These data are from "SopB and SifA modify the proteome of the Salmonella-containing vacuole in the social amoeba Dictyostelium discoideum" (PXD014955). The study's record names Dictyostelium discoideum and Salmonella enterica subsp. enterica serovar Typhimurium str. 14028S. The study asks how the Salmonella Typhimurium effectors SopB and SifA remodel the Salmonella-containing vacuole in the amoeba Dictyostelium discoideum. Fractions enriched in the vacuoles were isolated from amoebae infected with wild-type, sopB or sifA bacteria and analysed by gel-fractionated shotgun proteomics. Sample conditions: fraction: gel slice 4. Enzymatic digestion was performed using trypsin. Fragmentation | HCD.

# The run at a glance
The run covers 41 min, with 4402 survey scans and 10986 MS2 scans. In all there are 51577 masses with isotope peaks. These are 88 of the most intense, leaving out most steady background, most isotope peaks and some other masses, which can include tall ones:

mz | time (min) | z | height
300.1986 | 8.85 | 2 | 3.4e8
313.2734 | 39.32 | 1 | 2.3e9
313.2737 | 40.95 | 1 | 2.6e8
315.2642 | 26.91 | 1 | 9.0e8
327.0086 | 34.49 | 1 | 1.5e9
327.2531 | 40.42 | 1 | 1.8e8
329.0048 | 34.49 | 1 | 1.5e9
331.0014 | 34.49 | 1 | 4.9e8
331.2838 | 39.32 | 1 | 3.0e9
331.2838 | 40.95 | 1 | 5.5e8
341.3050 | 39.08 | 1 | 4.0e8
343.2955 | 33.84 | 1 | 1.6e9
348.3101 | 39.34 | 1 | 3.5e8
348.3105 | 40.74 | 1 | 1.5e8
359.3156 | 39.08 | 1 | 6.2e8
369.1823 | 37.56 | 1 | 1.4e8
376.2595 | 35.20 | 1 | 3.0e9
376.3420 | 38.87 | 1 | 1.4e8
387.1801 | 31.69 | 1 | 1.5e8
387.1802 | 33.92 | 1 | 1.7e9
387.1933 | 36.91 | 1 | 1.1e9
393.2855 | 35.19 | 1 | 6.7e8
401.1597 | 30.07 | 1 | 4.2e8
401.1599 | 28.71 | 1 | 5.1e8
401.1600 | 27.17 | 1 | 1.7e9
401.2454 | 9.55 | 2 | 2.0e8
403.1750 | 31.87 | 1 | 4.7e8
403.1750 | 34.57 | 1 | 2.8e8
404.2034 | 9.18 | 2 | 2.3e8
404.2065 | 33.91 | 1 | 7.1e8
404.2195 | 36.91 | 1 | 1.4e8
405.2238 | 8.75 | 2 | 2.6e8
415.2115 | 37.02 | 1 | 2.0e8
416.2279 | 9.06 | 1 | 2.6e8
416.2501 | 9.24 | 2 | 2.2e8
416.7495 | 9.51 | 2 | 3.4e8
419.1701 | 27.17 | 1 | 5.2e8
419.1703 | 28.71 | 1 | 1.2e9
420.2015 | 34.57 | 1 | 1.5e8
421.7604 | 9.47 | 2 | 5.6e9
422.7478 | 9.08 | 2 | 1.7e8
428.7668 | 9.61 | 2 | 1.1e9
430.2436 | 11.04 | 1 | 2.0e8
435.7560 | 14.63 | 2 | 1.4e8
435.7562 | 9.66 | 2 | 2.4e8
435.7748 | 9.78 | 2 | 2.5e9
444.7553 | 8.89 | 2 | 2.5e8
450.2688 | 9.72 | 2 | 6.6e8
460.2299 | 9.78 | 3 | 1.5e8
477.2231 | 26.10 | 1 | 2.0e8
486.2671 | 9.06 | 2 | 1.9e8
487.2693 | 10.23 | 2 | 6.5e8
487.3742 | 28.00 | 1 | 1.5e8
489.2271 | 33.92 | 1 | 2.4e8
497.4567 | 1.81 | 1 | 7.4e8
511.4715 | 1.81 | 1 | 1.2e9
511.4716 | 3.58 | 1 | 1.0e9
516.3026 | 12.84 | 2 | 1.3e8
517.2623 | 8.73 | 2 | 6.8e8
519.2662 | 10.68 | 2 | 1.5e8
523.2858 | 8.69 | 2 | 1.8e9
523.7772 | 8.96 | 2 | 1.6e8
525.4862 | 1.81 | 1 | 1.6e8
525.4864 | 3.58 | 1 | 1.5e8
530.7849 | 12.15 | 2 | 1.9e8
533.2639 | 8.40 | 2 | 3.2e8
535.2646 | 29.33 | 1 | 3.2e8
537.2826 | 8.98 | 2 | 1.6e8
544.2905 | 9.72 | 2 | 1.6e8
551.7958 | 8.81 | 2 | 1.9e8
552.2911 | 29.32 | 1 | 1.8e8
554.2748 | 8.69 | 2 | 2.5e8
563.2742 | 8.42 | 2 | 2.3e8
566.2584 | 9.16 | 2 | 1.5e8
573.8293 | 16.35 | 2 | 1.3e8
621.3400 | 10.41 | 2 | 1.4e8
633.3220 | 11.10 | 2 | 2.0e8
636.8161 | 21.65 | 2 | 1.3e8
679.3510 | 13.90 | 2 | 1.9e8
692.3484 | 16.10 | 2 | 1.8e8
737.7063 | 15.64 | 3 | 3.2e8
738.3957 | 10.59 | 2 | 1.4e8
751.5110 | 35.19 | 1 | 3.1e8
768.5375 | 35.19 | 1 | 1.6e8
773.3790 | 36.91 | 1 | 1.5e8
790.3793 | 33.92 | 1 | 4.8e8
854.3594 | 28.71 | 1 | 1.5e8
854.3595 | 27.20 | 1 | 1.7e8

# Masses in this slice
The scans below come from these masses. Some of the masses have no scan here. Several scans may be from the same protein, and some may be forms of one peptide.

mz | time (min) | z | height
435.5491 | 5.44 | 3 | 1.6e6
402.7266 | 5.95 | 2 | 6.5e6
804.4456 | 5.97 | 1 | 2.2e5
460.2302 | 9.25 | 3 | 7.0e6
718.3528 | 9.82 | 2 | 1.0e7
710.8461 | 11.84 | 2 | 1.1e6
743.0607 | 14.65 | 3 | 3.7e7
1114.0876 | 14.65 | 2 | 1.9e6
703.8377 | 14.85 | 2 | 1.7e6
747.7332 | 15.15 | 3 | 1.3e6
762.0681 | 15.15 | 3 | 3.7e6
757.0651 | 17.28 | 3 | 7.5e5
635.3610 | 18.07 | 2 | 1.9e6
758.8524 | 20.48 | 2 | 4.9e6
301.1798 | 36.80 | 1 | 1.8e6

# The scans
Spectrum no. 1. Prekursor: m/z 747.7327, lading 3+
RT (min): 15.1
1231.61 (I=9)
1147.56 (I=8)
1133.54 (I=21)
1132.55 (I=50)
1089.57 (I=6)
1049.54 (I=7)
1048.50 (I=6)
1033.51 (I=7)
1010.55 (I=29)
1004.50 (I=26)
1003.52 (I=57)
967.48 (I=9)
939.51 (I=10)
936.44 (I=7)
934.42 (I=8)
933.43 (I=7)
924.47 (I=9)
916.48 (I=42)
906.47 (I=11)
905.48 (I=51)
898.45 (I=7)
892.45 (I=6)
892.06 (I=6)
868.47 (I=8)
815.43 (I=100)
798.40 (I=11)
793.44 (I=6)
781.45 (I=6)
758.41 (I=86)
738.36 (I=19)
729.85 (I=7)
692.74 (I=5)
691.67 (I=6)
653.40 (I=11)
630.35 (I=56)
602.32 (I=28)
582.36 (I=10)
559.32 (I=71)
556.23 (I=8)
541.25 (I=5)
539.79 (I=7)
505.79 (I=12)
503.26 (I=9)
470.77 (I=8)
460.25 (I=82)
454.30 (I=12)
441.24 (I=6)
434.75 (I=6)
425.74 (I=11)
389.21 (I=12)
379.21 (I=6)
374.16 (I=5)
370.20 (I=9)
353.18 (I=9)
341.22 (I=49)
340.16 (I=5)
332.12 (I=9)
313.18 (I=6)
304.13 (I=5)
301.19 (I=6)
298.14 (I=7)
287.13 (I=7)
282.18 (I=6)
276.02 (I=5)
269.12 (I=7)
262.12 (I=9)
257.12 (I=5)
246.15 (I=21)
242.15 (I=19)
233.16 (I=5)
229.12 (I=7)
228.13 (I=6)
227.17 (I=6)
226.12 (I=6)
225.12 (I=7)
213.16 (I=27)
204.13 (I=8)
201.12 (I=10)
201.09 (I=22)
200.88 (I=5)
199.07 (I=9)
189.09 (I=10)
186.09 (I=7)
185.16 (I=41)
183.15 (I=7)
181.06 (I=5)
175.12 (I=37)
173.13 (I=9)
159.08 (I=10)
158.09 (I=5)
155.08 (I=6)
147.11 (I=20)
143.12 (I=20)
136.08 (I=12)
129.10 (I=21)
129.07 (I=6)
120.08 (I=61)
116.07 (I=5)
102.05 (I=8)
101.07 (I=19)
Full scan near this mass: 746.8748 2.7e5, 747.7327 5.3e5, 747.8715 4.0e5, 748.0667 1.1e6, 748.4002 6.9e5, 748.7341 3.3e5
Shortlist:
1. LVQLQAQSAAVESTGQAVAE(+14.02)AR: 0.90
Marked peaks: 175.12 -> y1, 246.15 -> y2, 389.21 -> y3, 460.25 -> y4, 559.32 -> y5, 630.35 -> y6, 758.41 -> y7, 815.43 -> y8, 916.48 -> y9, 1003.52 -> y10, 1132.55 -> y11, 213.16 -> b2, 341.22 -> b3, 454.30 -> b4, 582.36 -> b5, 653.40 -> b6, 781.45 -> b7, 158.09 -> y1-NH3, 185.16 -> a2, 159.08 -> internal SA, 186.09 -> internal GQ, 189.09 -> internal ST, 201.12 -> internal VE-CO, 228.13 -> internal VQ, 229.12 -> internal VE, 242.15 -> internal QL, 257.12 -> internal GQA, 370.20 -> internal QLQ, 441.24 -> internal QLQA, 101.07 -> immonium Q, 102.05 -> immonium E

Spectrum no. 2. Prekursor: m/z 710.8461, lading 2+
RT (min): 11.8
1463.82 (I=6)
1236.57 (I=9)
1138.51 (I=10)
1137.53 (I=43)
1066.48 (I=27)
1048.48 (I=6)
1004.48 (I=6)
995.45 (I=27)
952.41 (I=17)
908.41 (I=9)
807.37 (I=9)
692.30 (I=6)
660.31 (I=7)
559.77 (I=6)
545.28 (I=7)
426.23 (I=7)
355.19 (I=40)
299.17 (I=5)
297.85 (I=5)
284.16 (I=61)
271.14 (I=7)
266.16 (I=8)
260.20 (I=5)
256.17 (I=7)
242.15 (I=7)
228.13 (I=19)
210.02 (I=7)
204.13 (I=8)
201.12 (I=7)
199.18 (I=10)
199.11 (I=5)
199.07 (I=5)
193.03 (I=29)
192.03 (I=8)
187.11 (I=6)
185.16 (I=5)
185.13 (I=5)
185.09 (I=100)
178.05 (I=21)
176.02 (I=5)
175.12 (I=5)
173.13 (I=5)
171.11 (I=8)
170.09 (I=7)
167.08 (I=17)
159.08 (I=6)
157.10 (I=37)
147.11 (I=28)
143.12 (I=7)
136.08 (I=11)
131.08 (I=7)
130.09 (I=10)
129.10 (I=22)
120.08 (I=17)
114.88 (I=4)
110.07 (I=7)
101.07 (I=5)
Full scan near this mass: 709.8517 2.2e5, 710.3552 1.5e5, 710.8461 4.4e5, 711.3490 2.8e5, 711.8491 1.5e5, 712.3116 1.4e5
Shortlist:
1. (+42.01)-AAVAASTFDNFHK: 0.90
Marked peaks: 147.11 -> y1, 545.28 -> y4, 660.31 -> y5, 807.37 -> y6, 908.41 -> y7, 995.45 -> y8, 1066.48 -> y9, 1236.57 -> y11, 185.09 -> b2, 284.16 -> b3, 355.19 -> b4, 426.23 -> b5, 1137.53 -> b11, 129.10 -> y1-H2O, 130.09 -> y1-NH3, 266.16 -> y2-H2O, 1048.48 -> y9-H2O, 167.08 -> b2-H2O, 157.10 -> a2, 256.17 -> a3, 131.08 -> internal AS-CO, 143.12 -> internal AV-CO, 159.08 -> internal AS, 171.11 -> internal AV, 242.15 -> internal AVA, 110.07 -> immonium H, 120.08 -> immonium F

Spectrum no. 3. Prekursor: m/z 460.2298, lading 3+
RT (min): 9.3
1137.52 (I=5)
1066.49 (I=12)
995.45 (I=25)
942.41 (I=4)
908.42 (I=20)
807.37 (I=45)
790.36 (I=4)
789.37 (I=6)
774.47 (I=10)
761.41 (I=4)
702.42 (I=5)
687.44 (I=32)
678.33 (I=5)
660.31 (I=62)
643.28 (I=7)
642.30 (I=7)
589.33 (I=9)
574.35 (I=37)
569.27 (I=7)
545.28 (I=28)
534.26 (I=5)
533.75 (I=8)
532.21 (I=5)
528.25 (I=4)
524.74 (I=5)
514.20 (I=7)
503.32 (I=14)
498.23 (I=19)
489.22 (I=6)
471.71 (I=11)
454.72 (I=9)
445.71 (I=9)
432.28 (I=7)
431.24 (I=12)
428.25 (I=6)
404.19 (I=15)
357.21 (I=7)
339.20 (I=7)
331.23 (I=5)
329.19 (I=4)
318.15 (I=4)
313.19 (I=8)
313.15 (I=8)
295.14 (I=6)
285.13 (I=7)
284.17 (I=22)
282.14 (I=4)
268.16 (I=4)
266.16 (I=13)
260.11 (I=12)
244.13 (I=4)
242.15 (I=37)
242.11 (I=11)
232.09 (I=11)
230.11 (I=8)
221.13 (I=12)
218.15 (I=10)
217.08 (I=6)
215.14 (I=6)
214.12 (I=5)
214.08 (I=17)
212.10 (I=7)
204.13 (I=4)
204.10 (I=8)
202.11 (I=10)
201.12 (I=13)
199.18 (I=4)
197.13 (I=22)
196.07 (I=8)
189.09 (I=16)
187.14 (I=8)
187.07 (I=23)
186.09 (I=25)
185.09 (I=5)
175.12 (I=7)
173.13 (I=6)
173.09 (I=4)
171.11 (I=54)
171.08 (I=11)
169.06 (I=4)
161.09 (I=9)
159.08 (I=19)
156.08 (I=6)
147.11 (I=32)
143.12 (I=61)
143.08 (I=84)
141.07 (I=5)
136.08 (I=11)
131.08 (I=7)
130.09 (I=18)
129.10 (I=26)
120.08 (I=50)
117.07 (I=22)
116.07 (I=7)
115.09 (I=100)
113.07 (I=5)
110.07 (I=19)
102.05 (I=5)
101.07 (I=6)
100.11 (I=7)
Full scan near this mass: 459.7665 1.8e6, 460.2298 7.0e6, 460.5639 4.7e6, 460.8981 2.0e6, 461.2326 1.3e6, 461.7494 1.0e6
Against scan 2, the neutral mass is about 42.01 Da lighter. Shared peaks include that scan's y1, y4, y5, y6, y7, y8 and y9. Moved by the same mass: that scan's b2 to 143.08, b3 to 242.15, b4 to 313.19.
Shortlist:
1. AAVAASTFDNFHK: 0.99
Marked peaks: 147.11 -> y1, 284.17 -> y2, 431.24 -> y3, 545.28 -> y4, 660.31 -> y5, 807.37 -> y6, 404.19 -> y6++, 908.42 -> y7, 454.72 -> y7++, 995.45 -> y8, 498.23 -> y8++, 1066.49 -> y9, 533.75 -> y9++, 1137.52 -> y10, 569.27 -> y10++, 143.08 -> b2, 242.15 -> b3, 313.19 -> b4, 129.10 -> y1-H2O, 130.09 -> y1-NH3, 266.16 -> y2-H2O, 528.25 -> y4-NH3, 642.30 -> y5-H2O, 643.28 -> y5-NH3, 789.37 -> y6-H2O, 790.36 -> y6-NH3, 445.71 -> y7-H2O++, 489.22 -> y8-H2O++, 524.74 -> y9-H2O++, 115.09 -> a2, 131.08 -> internal AS-CO, 141.07 -> internal AS-H2O, 143.12 -> internal AV-CO, 159.08 -> internal AS, 161.09 -> internal ST-CO, 171.08 -> internal ST-H2O, 171.11 -> internal AV, 189.09 -> internal ST, 212.10 -> internal AAS-H2O, 230.11 -> internal AAS, 285.13 -> internal FH, 514.20 -> internal DNFH, 110.07 -> immonium H, 120.08 -> immonium F

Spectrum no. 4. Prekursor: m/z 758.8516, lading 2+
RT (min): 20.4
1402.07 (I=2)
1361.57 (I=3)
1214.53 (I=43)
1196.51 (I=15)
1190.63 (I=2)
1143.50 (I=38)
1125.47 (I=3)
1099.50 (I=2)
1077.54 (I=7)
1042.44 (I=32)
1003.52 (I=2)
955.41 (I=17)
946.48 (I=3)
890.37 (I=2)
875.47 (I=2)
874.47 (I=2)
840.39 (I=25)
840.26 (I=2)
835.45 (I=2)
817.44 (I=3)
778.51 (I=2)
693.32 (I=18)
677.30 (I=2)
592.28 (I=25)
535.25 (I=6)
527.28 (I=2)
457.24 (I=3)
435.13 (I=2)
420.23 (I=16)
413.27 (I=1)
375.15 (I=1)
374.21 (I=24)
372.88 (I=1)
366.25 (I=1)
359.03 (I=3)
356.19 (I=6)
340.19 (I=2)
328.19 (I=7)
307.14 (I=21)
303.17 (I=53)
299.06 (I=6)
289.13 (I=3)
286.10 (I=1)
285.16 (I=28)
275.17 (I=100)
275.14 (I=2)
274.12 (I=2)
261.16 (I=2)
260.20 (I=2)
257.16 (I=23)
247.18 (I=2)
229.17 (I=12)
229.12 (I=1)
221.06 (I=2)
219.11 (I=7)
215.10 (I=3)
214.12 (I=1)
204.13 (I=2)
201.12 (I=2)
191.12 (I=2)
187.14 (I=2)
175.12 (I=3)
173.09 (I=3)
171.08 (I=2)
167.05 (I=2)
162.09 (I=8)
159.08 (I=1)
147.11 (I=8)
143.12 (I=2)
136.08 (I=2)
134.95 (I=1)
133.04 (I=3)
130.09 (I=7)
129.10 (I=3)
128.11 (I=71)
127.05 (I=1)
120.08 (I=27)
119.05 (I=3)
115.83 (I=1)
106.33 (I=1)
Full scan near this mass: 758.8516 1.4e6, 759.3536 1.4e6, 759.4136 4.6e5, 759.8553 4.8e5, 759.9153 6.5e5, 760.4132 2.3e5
Shortlist:
1. (+42.01)-LFATSDFTGDLC(+57.02)K: 0.50
Marked peaks: 147.11 -> y1, 307.14 -> y2, 420.23 -> y3, 535.25 -> y4, 592.28 -> y5, 693.32 -> y6, 840.39 -> y7, 955.41 -> y8, 1042.44 -> y9, 1143.50 -> y10, 1214.53 -> y11, 303.17 -> b2, 374.21 -> b3, 677.30 -> b6, 129.10 -> y1-H2O, 130.09 -> y1-NH3, 289.13 -> y2-H2O, 1125.47 -> y10-H2O, 1196.51 -> y11-H2O, 285.16 -> b2-H2O, 356.19 -> b3-H2O, 457.24 -> b4-H2O, 128.11 -> a1, 275.17 -> a2, 159.08 -> internal TG, 173.09 -> internal AT, 191.12 -> internal FA-CO, 201.12 -> internal DL-CO, 219.11 -> internal FA, 229.12 -> internal DL, 274.12 -> internal LC(+57.02), 120.08 -> immonium F, 133.04 -> immonium C(cam)

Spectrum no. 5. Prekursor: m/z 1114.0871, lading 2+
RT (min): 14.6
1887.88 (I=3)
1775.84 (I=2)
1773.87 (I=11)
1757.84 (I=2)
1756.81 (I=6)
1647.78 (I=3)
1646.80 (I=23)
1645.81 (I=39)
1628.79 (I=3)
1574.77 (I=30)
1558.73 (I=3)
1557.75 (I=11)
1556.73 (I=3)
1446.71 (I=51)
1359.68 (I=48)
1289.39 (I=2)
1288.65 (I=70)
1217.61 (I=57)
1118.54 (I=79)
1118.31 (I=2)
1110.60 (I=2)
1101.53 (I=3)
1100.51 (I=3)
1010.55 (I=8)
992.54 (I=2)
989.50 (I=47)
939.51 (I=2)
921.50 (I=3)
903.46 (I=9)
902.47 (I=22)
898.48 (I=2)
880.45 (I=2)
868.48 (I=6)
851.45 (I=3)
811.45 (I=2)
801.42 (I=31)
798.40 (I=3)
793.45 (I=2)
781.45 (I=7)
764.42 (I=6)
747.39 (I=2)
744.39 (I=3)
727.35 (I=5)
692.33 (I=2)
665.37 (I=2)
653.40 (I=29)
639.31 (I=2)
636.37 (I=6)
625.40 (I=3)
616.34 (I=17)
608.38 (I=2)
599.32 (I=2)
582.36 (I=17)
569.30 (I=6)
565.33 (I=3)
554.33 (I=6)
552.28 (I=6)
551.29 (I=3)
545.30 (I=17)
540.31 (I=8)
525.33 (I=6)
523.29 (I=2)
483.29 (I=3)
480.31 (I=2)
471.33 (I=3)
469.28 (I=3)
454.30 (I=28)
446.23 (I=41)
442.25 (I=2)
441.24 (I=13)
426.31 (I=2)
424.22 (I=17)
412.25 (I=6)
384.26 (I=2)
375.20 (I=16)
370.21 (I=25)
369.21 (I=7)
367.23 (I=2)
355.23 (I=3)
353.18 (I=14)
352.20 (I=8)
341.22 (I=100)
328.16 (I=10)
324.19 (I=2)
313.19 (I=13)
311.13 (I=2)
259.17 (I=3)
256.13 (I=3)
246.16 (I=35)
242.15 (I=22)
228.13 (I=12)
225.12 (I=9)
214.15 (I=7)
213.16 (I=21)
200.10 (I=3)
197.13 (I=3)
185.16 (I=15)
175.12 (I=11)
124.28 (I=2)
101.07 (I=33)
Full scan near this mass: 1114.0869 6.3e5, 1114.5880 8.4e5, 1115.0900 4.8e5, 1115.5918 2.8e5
Relative to scan 1, the neutral mass is about 14.02 Da lighter. Shared peaks include that scan's b2, b3, b4, b5, b6, b7, y1 and y2. Moved by the same mass: scan 1's y3 to 375.20, y4 to 446.23, y5 to 545.30, y6 to 616.34, y7 to 744.39.
Shortlist:
1. LVQLQAQSAAVESTGQAVAEAR: 0.99
Marked peaks: 175.12 -> y1, 246.16 -> y2, 375.20 -> y3, 446.23 -> y4, 545.30 -> y5, 616.34 -> y6, 744.39 -> y7, 801.42 -> y8, 902.47 -> y9, 989.50 -> y10, 1118.54 -> y11, 1217.61 -> y12, 1288.65 -> y13, 1359.68 -> y14, 1446.71 -> y15, 1574.77 -> y16, 1645.81 -> y17, 1773.87 -> y18, 213.16 -> b2, 341.22 -> b3, 454.30 -> b4, 582.36 -> b5, 653.40 -> b6, 781.45 -> b7, 868.48 -> b8, 939.51 -> b9, 599.32 -> y6-NH3, 1557.75 -> y16-NH3, 1628.79 -> y17-NH3, 324.19 -> b3-NH3, 565.33 -> b5-NH3, 636.37 -> b6-NH3, 764.42 -> b7-NH3, 851.45 -> b8-NH3, 992.54 -> b10-H2O, 185.16 -> a2, 426.31 -> a4, 625.40 -> a6, 200.10 -> internal QA, 214.15 -> internal QL-CO, 228.13 -> internal VQ, 242.15 -> internal QL, 313.19 -> internal LQA, 328.16 -> internal QAQ, 370.21 -> internal QLQ, 441.24 -> internal QLQA, 469.28 -> internal VQLQ, 101.07 -> immonium Q

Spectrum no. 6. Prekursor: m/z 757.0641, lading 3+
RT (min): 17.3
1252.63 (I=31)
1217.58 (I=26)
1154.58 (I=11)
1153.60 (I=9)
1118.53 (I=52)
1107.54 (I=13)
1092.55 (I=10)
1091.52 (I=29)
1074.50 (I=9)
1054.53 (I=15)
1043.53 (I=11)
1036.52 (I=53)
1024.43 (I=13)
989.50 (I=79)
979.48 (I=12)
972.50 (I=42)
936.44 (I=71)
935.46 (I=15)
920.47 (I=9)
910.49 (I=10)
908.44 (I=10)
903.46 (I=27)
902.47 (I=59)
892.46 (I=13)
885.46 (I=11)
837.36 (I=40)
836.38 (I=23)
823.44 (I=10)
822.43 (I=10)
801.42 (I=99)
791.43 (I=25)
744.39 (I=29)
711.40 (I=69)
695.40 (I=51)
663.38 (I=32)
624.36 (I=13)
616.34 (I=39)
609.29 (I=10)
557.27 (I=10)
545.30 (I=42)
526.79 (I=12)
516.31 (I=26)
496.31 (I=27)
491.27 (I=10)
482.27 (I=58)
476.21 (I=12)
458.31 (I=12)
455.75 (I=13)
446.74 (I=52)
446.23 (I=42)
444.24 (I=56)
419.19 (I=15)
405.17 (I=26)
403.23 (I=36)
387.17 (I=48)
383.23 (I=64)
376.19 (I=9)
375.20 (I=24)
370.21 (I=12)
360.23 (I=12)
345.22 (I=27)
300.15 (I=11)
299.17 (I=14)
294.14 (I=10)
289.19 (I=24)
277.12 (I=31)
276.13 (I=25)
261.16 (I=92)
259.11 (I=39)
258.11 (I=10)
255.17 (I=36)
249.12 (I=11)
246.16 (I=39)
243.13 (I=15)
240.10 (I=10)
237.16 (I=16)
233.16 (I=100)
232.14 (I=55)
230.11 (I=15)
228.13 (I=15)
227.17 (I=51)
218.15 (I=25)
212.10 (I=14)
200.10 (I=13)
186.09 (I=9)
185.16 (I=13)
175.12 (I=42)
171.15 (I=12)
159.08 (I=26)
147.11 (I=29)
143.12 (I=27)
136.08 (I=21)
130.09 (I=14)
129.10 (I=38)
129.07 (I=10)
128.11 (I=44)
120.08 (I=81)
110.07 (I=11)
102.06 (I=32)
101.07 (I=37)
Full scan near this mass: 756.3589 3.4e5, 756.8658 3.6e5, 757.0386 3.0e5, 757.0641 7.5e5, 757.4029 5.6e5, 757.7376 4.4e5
Compared with scan 5, the neutral mass is about 42.01 Da heavier. The peaks in common include scan 5's y4, y5, y6, y7, y8, y9, y10 and y11. Moved by the same mass: scan 5's b2 to 255.17, b3 to 383.23, b4 to 496.31, b5 to 624.36, b6 to 695.40.
Shortlist:
1. (+42.01)-LVQLQAQSAAVESTGQAVAEAR: 0.85
Marked peaks: 175.12 -> y1, 246.16 -> y2, 375.20 -> y3, 446.23 -> y4, 545.30 -> y5, 616.34 -> y6, 744.39 -> y7, 801.42 -> y8, 902.47 -> y9, 989.50 -> y10, 1118.53 -> y11, 255.17 -> b2, 383.23 -> b3, 496.31 -> b4, 624.36 -> b5, 695.40 -> b6, 910.49 -> b8, 935.46 -> y19-NH3++, 237.16 -> b2-H2O, 128.11 -> a1, 227.17 -> a2, 212.10 -> internal SAA-H2O, 230.11 -> internal SAA, 299.17 -> internal QAV, 300.15 -> internal AVE, 370.21 -> internal QLQ, 101.07 -> immonium Q, 102.06 -> immonium E

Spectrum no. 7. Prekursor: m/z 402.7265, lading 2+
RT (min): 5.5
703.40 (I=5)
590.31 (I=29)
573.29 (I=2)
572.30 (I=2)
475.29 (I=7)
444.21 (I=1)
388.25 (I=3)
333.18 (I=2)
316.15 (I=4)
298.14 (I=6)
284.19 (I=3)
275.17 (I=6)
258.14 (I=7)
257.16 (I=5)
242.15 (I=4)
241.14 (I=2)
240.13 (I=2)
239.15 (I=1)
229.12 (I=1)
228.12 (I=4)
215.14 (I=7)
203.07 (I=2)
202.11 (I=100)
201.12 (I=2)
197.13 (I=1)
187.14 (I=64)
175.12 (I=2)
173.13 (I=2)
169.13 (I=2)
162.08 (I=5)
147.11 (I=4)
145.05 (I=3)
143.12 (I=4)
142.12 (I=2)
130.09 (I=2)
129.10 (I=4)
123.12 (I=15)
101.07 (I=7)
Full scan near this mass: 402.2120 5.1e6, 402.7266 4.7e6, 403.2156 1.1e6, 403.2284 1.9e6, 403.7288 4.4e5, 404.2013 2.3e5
Shortlist:
1. TLDSLQK: 0.99
Marked peaks: 147.11 -> y1, 275.17 -> y2, 388.25 -> y3, 475.29 -> y4, 590.31 -> y5, 703.40 -> y6, 215.14 -> b2, 129.10 -> y1-H2O, 130.09 -> y1-NH3, 257.16 -> y2-H2O, 258.14 -> y2-NH3, 572.30 -> y5-H2O, 573.29 -> y5-NH3, 197.13 -> b2-H2O, 187.14 -> a2, 173.13 -> internal SL-CO, 201.12 -> internal SL, 203.07 -> internal DS, 229.12 -> internal LD, 242.15 -> internal LQ, 298.14 -> internal LDS-H2O, 316.15 -> internal LDS, 444.21 -> internal DSLQ, 101.07 -> immonium Q

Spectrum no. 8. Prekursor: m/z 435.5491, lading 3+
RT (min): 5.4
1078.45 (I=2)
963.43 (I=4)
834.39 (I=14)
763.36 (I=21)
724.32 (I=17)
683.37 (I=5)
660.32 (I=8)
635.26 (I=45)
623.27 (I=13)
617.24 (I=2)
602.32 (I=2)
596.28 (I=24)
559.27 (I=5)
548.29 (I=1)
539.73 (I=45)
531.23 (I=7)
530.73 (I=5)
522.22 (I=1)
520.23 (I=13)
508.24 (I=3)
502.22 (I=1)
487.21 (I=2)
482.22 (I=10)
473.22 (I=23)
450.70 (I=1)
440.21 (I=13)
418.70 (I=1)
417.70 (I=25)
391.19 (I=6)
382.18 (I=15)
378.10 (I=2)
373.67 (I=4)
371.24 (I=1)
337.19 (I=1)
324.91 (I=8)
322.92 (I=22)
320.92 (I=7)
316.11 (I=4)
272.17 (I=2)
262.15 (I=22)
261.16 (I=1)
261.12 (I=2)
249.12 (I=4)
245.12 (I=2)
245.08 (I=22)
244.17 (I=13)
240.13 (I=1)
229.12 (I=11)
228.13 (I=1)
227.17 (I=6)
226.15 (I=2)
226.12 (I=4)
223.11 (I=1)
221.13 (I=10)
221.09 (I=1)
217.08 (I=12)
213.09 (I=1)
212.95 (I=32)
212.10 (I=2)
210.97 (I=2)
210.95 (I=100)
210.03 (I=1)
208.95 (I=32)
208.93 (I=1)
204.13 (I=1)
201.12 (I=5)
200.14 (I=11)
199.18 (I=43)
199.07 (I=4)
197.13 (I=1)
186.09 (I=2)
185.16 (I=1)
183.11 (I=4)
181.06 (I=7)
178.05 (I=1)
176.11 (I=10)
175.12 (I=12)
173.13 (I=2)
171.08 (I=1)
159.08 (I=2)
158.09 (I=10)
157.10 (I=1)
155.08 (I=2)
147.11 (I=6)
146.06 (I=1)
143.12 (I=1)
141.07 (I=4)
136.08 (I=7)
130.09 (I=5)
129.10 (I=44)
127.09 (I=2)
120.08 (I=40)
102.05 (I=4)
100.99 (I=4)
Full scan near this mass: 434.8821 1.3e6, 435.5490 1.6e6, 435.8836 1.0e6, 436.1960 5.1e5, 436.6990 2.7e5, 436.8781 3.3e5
Shortlist:
1. IIDEAKN(+0.98)EESR: 0.99
Marked peaks: 175.12 -> y1, 262.15 -> y2, 391.19 -> y3, 520.23 -> y4, 635.26 -> y5, 763.36 -> y6, 382.18 -> y6++, 834.39 -> y7, 417.70 -> y7++, 963.43 -> y8, 482.22 -> y8++, 1078.45 -> y9, 539.73 -> y9++, 596.28 -> y10++, 227.17 -> b2, 158.09 -> y1-NH3, 245.12 -> y2-NH3, 617.24 -> y5-H2O, 373.67 -> y6-NH3++, 473.22 -> y8-H2O++, 530.73 -> y9-H2O++, 199.18 -> a2, 316.11 -> internal DEA, 502.22 -> internal KN(+0.98)EE, 102.05 -> immonium E

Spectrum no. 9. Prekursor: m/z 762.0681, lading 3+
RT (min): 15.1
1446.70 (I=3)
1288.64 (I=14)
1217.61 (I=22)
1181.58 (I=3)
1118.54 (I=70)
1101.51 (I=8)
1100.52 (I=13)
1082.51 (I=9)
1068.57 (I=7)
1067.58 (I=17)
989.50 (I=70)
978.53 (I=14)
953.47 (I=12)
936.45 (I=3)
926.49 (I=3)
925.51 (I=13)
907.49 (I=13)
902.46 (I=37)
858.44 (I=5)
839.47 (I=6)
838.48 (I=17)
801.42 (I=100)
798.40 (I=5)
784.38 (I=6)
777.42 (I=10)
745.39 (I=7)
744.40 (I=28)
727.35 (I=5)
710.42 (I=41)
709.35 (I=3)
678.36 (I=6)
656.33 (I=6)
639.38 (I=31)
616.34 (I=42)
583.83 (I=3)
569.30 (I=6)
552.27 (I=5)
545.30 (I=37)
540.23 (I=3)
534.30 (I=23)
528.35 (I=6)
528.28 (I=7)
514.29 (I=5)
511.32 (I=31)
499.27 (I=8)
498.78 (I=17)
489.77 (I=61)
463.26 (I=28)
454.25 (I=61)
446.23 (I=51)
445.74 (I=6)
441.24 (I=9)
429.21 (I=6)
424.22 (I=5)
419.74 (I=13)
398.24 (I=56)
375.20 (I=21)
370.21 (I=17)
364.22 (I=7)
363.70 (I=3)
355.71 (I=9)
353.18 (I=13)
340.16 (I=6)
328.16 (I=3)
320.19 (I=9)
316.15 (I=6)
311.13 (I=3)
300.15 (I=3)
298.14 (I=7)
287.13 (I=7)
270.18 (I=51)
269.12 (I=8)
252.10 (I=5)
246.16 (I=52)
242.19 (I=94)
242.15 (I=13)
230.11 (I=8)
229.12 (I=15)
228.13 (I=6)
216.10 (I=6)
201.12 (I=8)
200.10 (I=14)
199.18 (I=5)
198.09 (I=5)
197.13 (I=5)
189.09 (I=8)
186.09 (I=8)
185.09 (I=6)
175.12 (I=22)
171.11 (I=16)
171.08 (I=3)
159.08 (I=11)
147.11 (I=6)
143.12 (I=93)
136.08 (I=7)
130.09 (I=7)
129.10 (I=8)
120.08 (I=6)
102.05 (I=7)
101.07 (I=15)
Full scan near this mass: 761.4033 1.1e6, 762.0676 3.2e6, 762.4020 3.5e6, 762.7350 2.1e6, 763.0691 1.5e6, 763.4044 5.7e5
Relative to scan 5, this peptide measures about 57.02 Da heavier. Shared peaks include scan 5's y6, y7, y8, y9, y10, y11, y12 and y13. Moved by the same mass: that scan's b2 to 270.18, b3 to 398.24, b4 to 511.32, b5 to 639.38, b6 to 710.42.
Shortlist:
1. (+57.02)-LVQLQAQSAAVESTGQAVAEAR: 0.80
Marked peaks: 175.12 -> y1, 246.16 -> y2, 375.20 -> y3, 446.23 -> y4, 545.30 -> y5, 616.34 -> y6, 744.40 -> y7, 801.42 -> y8, 902.46 -> y9, 989.50 -> y10, 1118.54 -> y11, 1217.61 -> y12, 1288.64 -> y13, 171.11 -> b1, 270.18 -> b2, 398.24 -> b3, 511.32 -> b4, 639.38 -> b5, 710.42 -> b6, 838.48 -> b7, 925.51 -> b8, 1067.58 -> b10, 429.21 -> y4-NH3, 528.28 -> y5-NH3, 363.70 -> y7-H2O++, 1100.52 -> y11-H2O, 1101.51 -> y11-NH3, 978.53 -> b9-H2O, 143.12 -> a1, 242.19 -> a2, 159.08 -> internal SA, 171.08 -> internal ST-H2O, 186.09 -> internal GQ, 189.09 -> internal ST, 198.09 -> internal QS-H2O, 200.10 -> internal QA, 201.12 -> internal VE-CO, 216.10 -> internal QS, 228.13 -> internal VQ, 229.12 -> internal VE, 230.11 -> internal SAA, 242.15 -> internal QL, 269.12 -> internal AQS-H2O, 287.13 -> internal AQS, 298.14 -> internal VES-H2O, 300.15 -> internal AVE, 316.15 -> internal VES, 328.16 -> internal QAQ, 370.21 -> internal QLQ, 441.24 -> internal QLQA, 101.07 -> immonium Q, 102.05 -> immonium E

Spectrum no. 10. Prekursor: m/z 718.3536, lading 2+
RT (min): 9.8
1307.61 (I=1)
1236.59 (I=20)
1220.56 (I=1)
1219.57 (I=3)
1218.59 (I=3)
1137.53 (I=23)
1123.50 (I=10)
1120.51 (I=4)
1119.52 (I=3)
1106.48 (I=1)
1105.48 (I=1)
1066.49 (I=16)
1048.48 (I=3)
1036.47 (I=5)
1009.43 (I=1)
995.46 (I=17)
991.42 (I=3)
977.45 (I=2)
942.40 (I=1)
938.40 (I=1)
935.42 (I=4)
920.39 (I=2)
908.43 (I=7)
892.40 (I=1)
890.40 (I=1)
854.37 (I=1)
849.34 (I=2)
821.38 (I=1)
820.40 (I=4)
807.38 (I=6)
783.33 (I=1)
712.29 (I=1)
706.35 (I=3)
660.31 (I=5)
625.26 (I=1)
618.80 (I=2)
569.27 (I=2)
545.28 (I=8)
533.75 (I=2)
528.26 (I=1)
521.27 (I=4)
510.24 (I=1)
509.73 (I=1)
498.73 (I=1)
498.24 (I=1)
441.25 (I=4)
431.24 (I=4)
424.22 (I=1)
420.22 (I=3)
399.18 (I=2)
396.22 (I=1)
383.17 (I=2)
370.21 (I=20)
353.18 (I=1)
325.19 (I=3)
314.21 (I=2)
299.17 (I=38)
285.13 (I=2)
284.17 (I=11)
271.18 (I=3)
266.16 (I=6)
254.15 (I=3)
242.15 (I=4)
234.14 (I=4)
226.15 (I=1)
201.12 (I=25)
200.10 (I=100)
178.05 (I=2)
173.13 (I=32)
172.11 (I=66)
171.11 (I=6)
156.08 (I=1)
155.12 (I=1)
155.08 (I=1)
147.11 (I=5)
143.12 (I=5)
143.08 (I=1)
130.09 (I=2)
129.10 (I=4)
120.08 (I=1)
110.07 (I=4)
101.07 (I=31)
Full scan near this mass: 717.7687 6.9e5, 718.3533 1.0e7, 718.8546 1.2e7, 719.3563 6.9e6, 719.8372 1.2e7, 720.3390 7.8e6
Compared with scan 3, the neutral mass is about 57.03 Da heavier. Shared peaks include scan 3's y5, y6, y7, y8, y9, y9++, y10 and y10++. Shifted by that mass: scan 3's b2 to 200.10, b3 to 299.17, b4 to 370.21.
Shortlist:
1. (+57.02)-AAVAASTFDNFHK: 0.65
Marked peaks: 147.11 -> y1, 284.17 -> y2, 431.24 -> y3, 545.28 -> y4, 660.31 -> y5, 807.38 -> y6, 908.43 -> y7, 995.46 -> y8, 1066.49 -> y9, 533.75 -> y9++, 1137.53 -> y10, 569.27 -> y10++, 1236.59 -> y11, 618.80 -> y11++, 200.10 -> b2, 299.17 -> b3, 370.21 -> b4, 441.25 -> b5, 129.10 -> y1-H2O, 130.09 -> y1-NH3, 266.16 -> y2-H2O, 977.45 -> y8-H2O, 1048.48 -> y9-H2O, 1119.52 -> y10-H2O, 1120.51 -> y10-NH3, 1218.59 -> y11-H2O, 1219.57 -> y11-NH3, 101.07 -> a1, 172.11 -> a2, 271.18 -> a3, 143.08 -> internal AA, 143.12 -> internal AV-CO, 171.11 -> internal AV, 242.15 -> internal AVA, 285.13 -> internal FH, 399.18 -> internal NFH, 110.07 -> immonium H, 120.08 -> immonium F

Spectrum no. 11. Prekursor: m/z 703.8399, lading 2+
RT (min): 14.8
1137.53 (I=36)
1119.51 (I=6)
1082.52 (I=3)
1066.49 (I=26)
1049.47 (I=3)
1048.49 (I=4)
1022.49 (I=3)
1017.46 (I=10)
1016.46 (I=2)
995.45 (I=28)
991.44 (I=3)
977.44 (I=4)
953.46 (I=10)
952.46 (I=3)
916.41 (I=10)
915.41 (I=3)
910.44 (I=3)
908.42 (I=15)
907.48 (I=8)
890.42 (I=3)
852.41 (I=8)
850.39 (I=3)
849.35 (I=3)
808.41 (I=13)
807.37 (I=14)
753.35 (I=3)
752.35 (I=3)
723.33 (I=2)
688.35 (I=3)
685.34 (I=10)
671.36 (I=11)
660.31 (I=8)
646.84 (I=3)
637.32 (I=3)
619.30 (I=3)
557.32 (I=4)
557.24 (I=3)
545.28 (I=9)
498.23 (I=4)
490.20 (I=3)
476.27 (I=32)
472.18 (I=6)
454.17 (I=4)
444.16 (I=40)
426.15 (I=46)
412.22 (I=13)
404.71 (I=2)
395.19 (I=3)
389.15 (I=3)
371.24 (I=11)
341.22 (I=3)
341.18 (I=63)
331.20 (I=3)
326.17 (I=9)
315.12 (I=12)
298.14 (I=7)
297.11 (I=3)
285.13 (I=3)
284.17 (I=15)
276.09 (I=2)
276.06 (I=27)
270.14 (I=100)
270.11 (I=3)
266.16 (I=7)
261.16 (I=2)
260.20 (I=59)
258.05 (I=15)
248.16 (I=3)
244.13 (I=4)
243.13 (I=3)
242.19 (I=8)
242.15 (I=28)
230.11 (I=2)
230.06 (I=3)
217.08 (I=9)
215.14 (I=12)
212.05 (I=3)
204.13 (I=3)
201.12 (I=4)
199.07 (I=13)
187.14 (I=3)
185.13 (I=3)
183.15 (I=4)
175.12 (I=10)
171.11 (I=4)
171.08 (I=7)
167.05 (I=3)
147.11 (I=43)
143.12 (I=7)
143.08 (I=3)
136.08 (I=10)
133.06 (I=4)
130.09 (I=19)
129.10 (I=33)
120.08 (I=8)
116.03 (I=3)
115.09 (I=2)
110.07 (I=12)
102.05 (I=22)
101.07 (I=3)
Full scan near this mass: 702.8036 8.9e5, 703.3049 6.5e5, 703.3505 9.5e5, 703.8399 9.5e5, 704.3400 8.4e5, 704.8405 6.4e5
Relative to scan 3, the neutral mass is about 28.00 Da heavier. The peaks in common include scan 3's y4, y5, y6, y7, y8, y8++, y9 and y10. Moved by the same mass: that scan's b2 to 171.08, b3 to 270.14, b4 to 341.18.
Shortlist:
1. (+27.99)-AAVAASTFDNFHK: 0.85
Marked peaks: 147.11 -> y1, 284.17 -> y2, 545.28 -> y4, 660.31 -> y5, 807.37 -> y6, 908.42 -> y7, 995.45 -> y8, 498.23 -> y8++, 1066.49 -> y9, 1137.53 -> y10, 171.08 -> b2, 270.14 -> b3, 341.18 -> b4, 412.22 -> b5, 129.10 -> y1-H2O, 130.09 -> y1-NH3, 266.16 -> y2-H2O, 890.42 -> y7-H2O, 977.44 -> y8-H2O, 1048.49 -> y9-H2O, 1049.47 -> y9-NH3, 1119.51 -> y10-H2O, 143.08 -> a2, 242.15 -> a3, 143.12 -> internal AV-CO, 171.11 -> internal AV, 230.11 -> internal AAS, 285.13 -> internal FH, 110.07 -> immonium H, 120.08 -> immonium F

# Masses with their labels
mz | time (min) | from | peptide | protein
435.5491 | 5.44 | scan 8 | IIDEAKN(+0.98)EESR | mvpB
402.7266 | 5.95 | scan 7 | TLDSLQK | mvpB
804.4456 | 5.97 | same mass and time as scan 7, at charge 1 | TLDSLQK | mvpB
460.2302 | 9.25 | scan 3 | AAVAASTFDNFHK | mvpB
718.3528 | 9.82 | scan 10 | (+57.02)-AAVAASTFDNFHK (uncertain) | mvpB, if the peptide is right
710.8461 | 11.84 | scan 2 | (+42.01)-AAVAASTFDNFHK | mvpB
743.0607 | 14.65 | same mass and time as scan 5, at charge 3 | LVQLQAQSAAVESTGQAVAEAR | mvpB
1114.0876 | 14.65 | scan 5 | LVQLQAQSAAVESTGQAVAEAR | mvpB
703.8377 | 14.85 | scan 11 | (+27.99)-AAVAASTFDNFHK | mvpB
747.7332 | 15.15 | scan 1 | LVQLQAQSAAVESTGQAVAE(+14.02)AR | mvpB
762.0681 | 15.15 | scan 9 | (+57.02)-LVQLQAQSAAVESTGQAVAEAR (uncertain) | mvpB, if the peptide is right
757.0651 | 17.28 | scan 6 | (+42.01)-LVQLQAQSAAVESTGQAVAEAR | mvpB
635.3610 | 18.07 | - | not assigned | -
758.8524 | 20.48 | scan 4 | (+42.01)-LFATSDFTGDLC(+57.02)K (only a guess) | mvpB, if the peptide is right
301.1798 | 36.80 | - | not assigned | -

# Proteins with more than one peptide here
- Scans 1, 2, 3, 5, 6, 7, 8 and 11: 4 peptides of Major vault protein beta (mvpB, P54659). These scans cover residues 578-590, 636-642, 679-689 and 692-713 of its 846 residues. Scans 4, 9 and 10 may belong here too.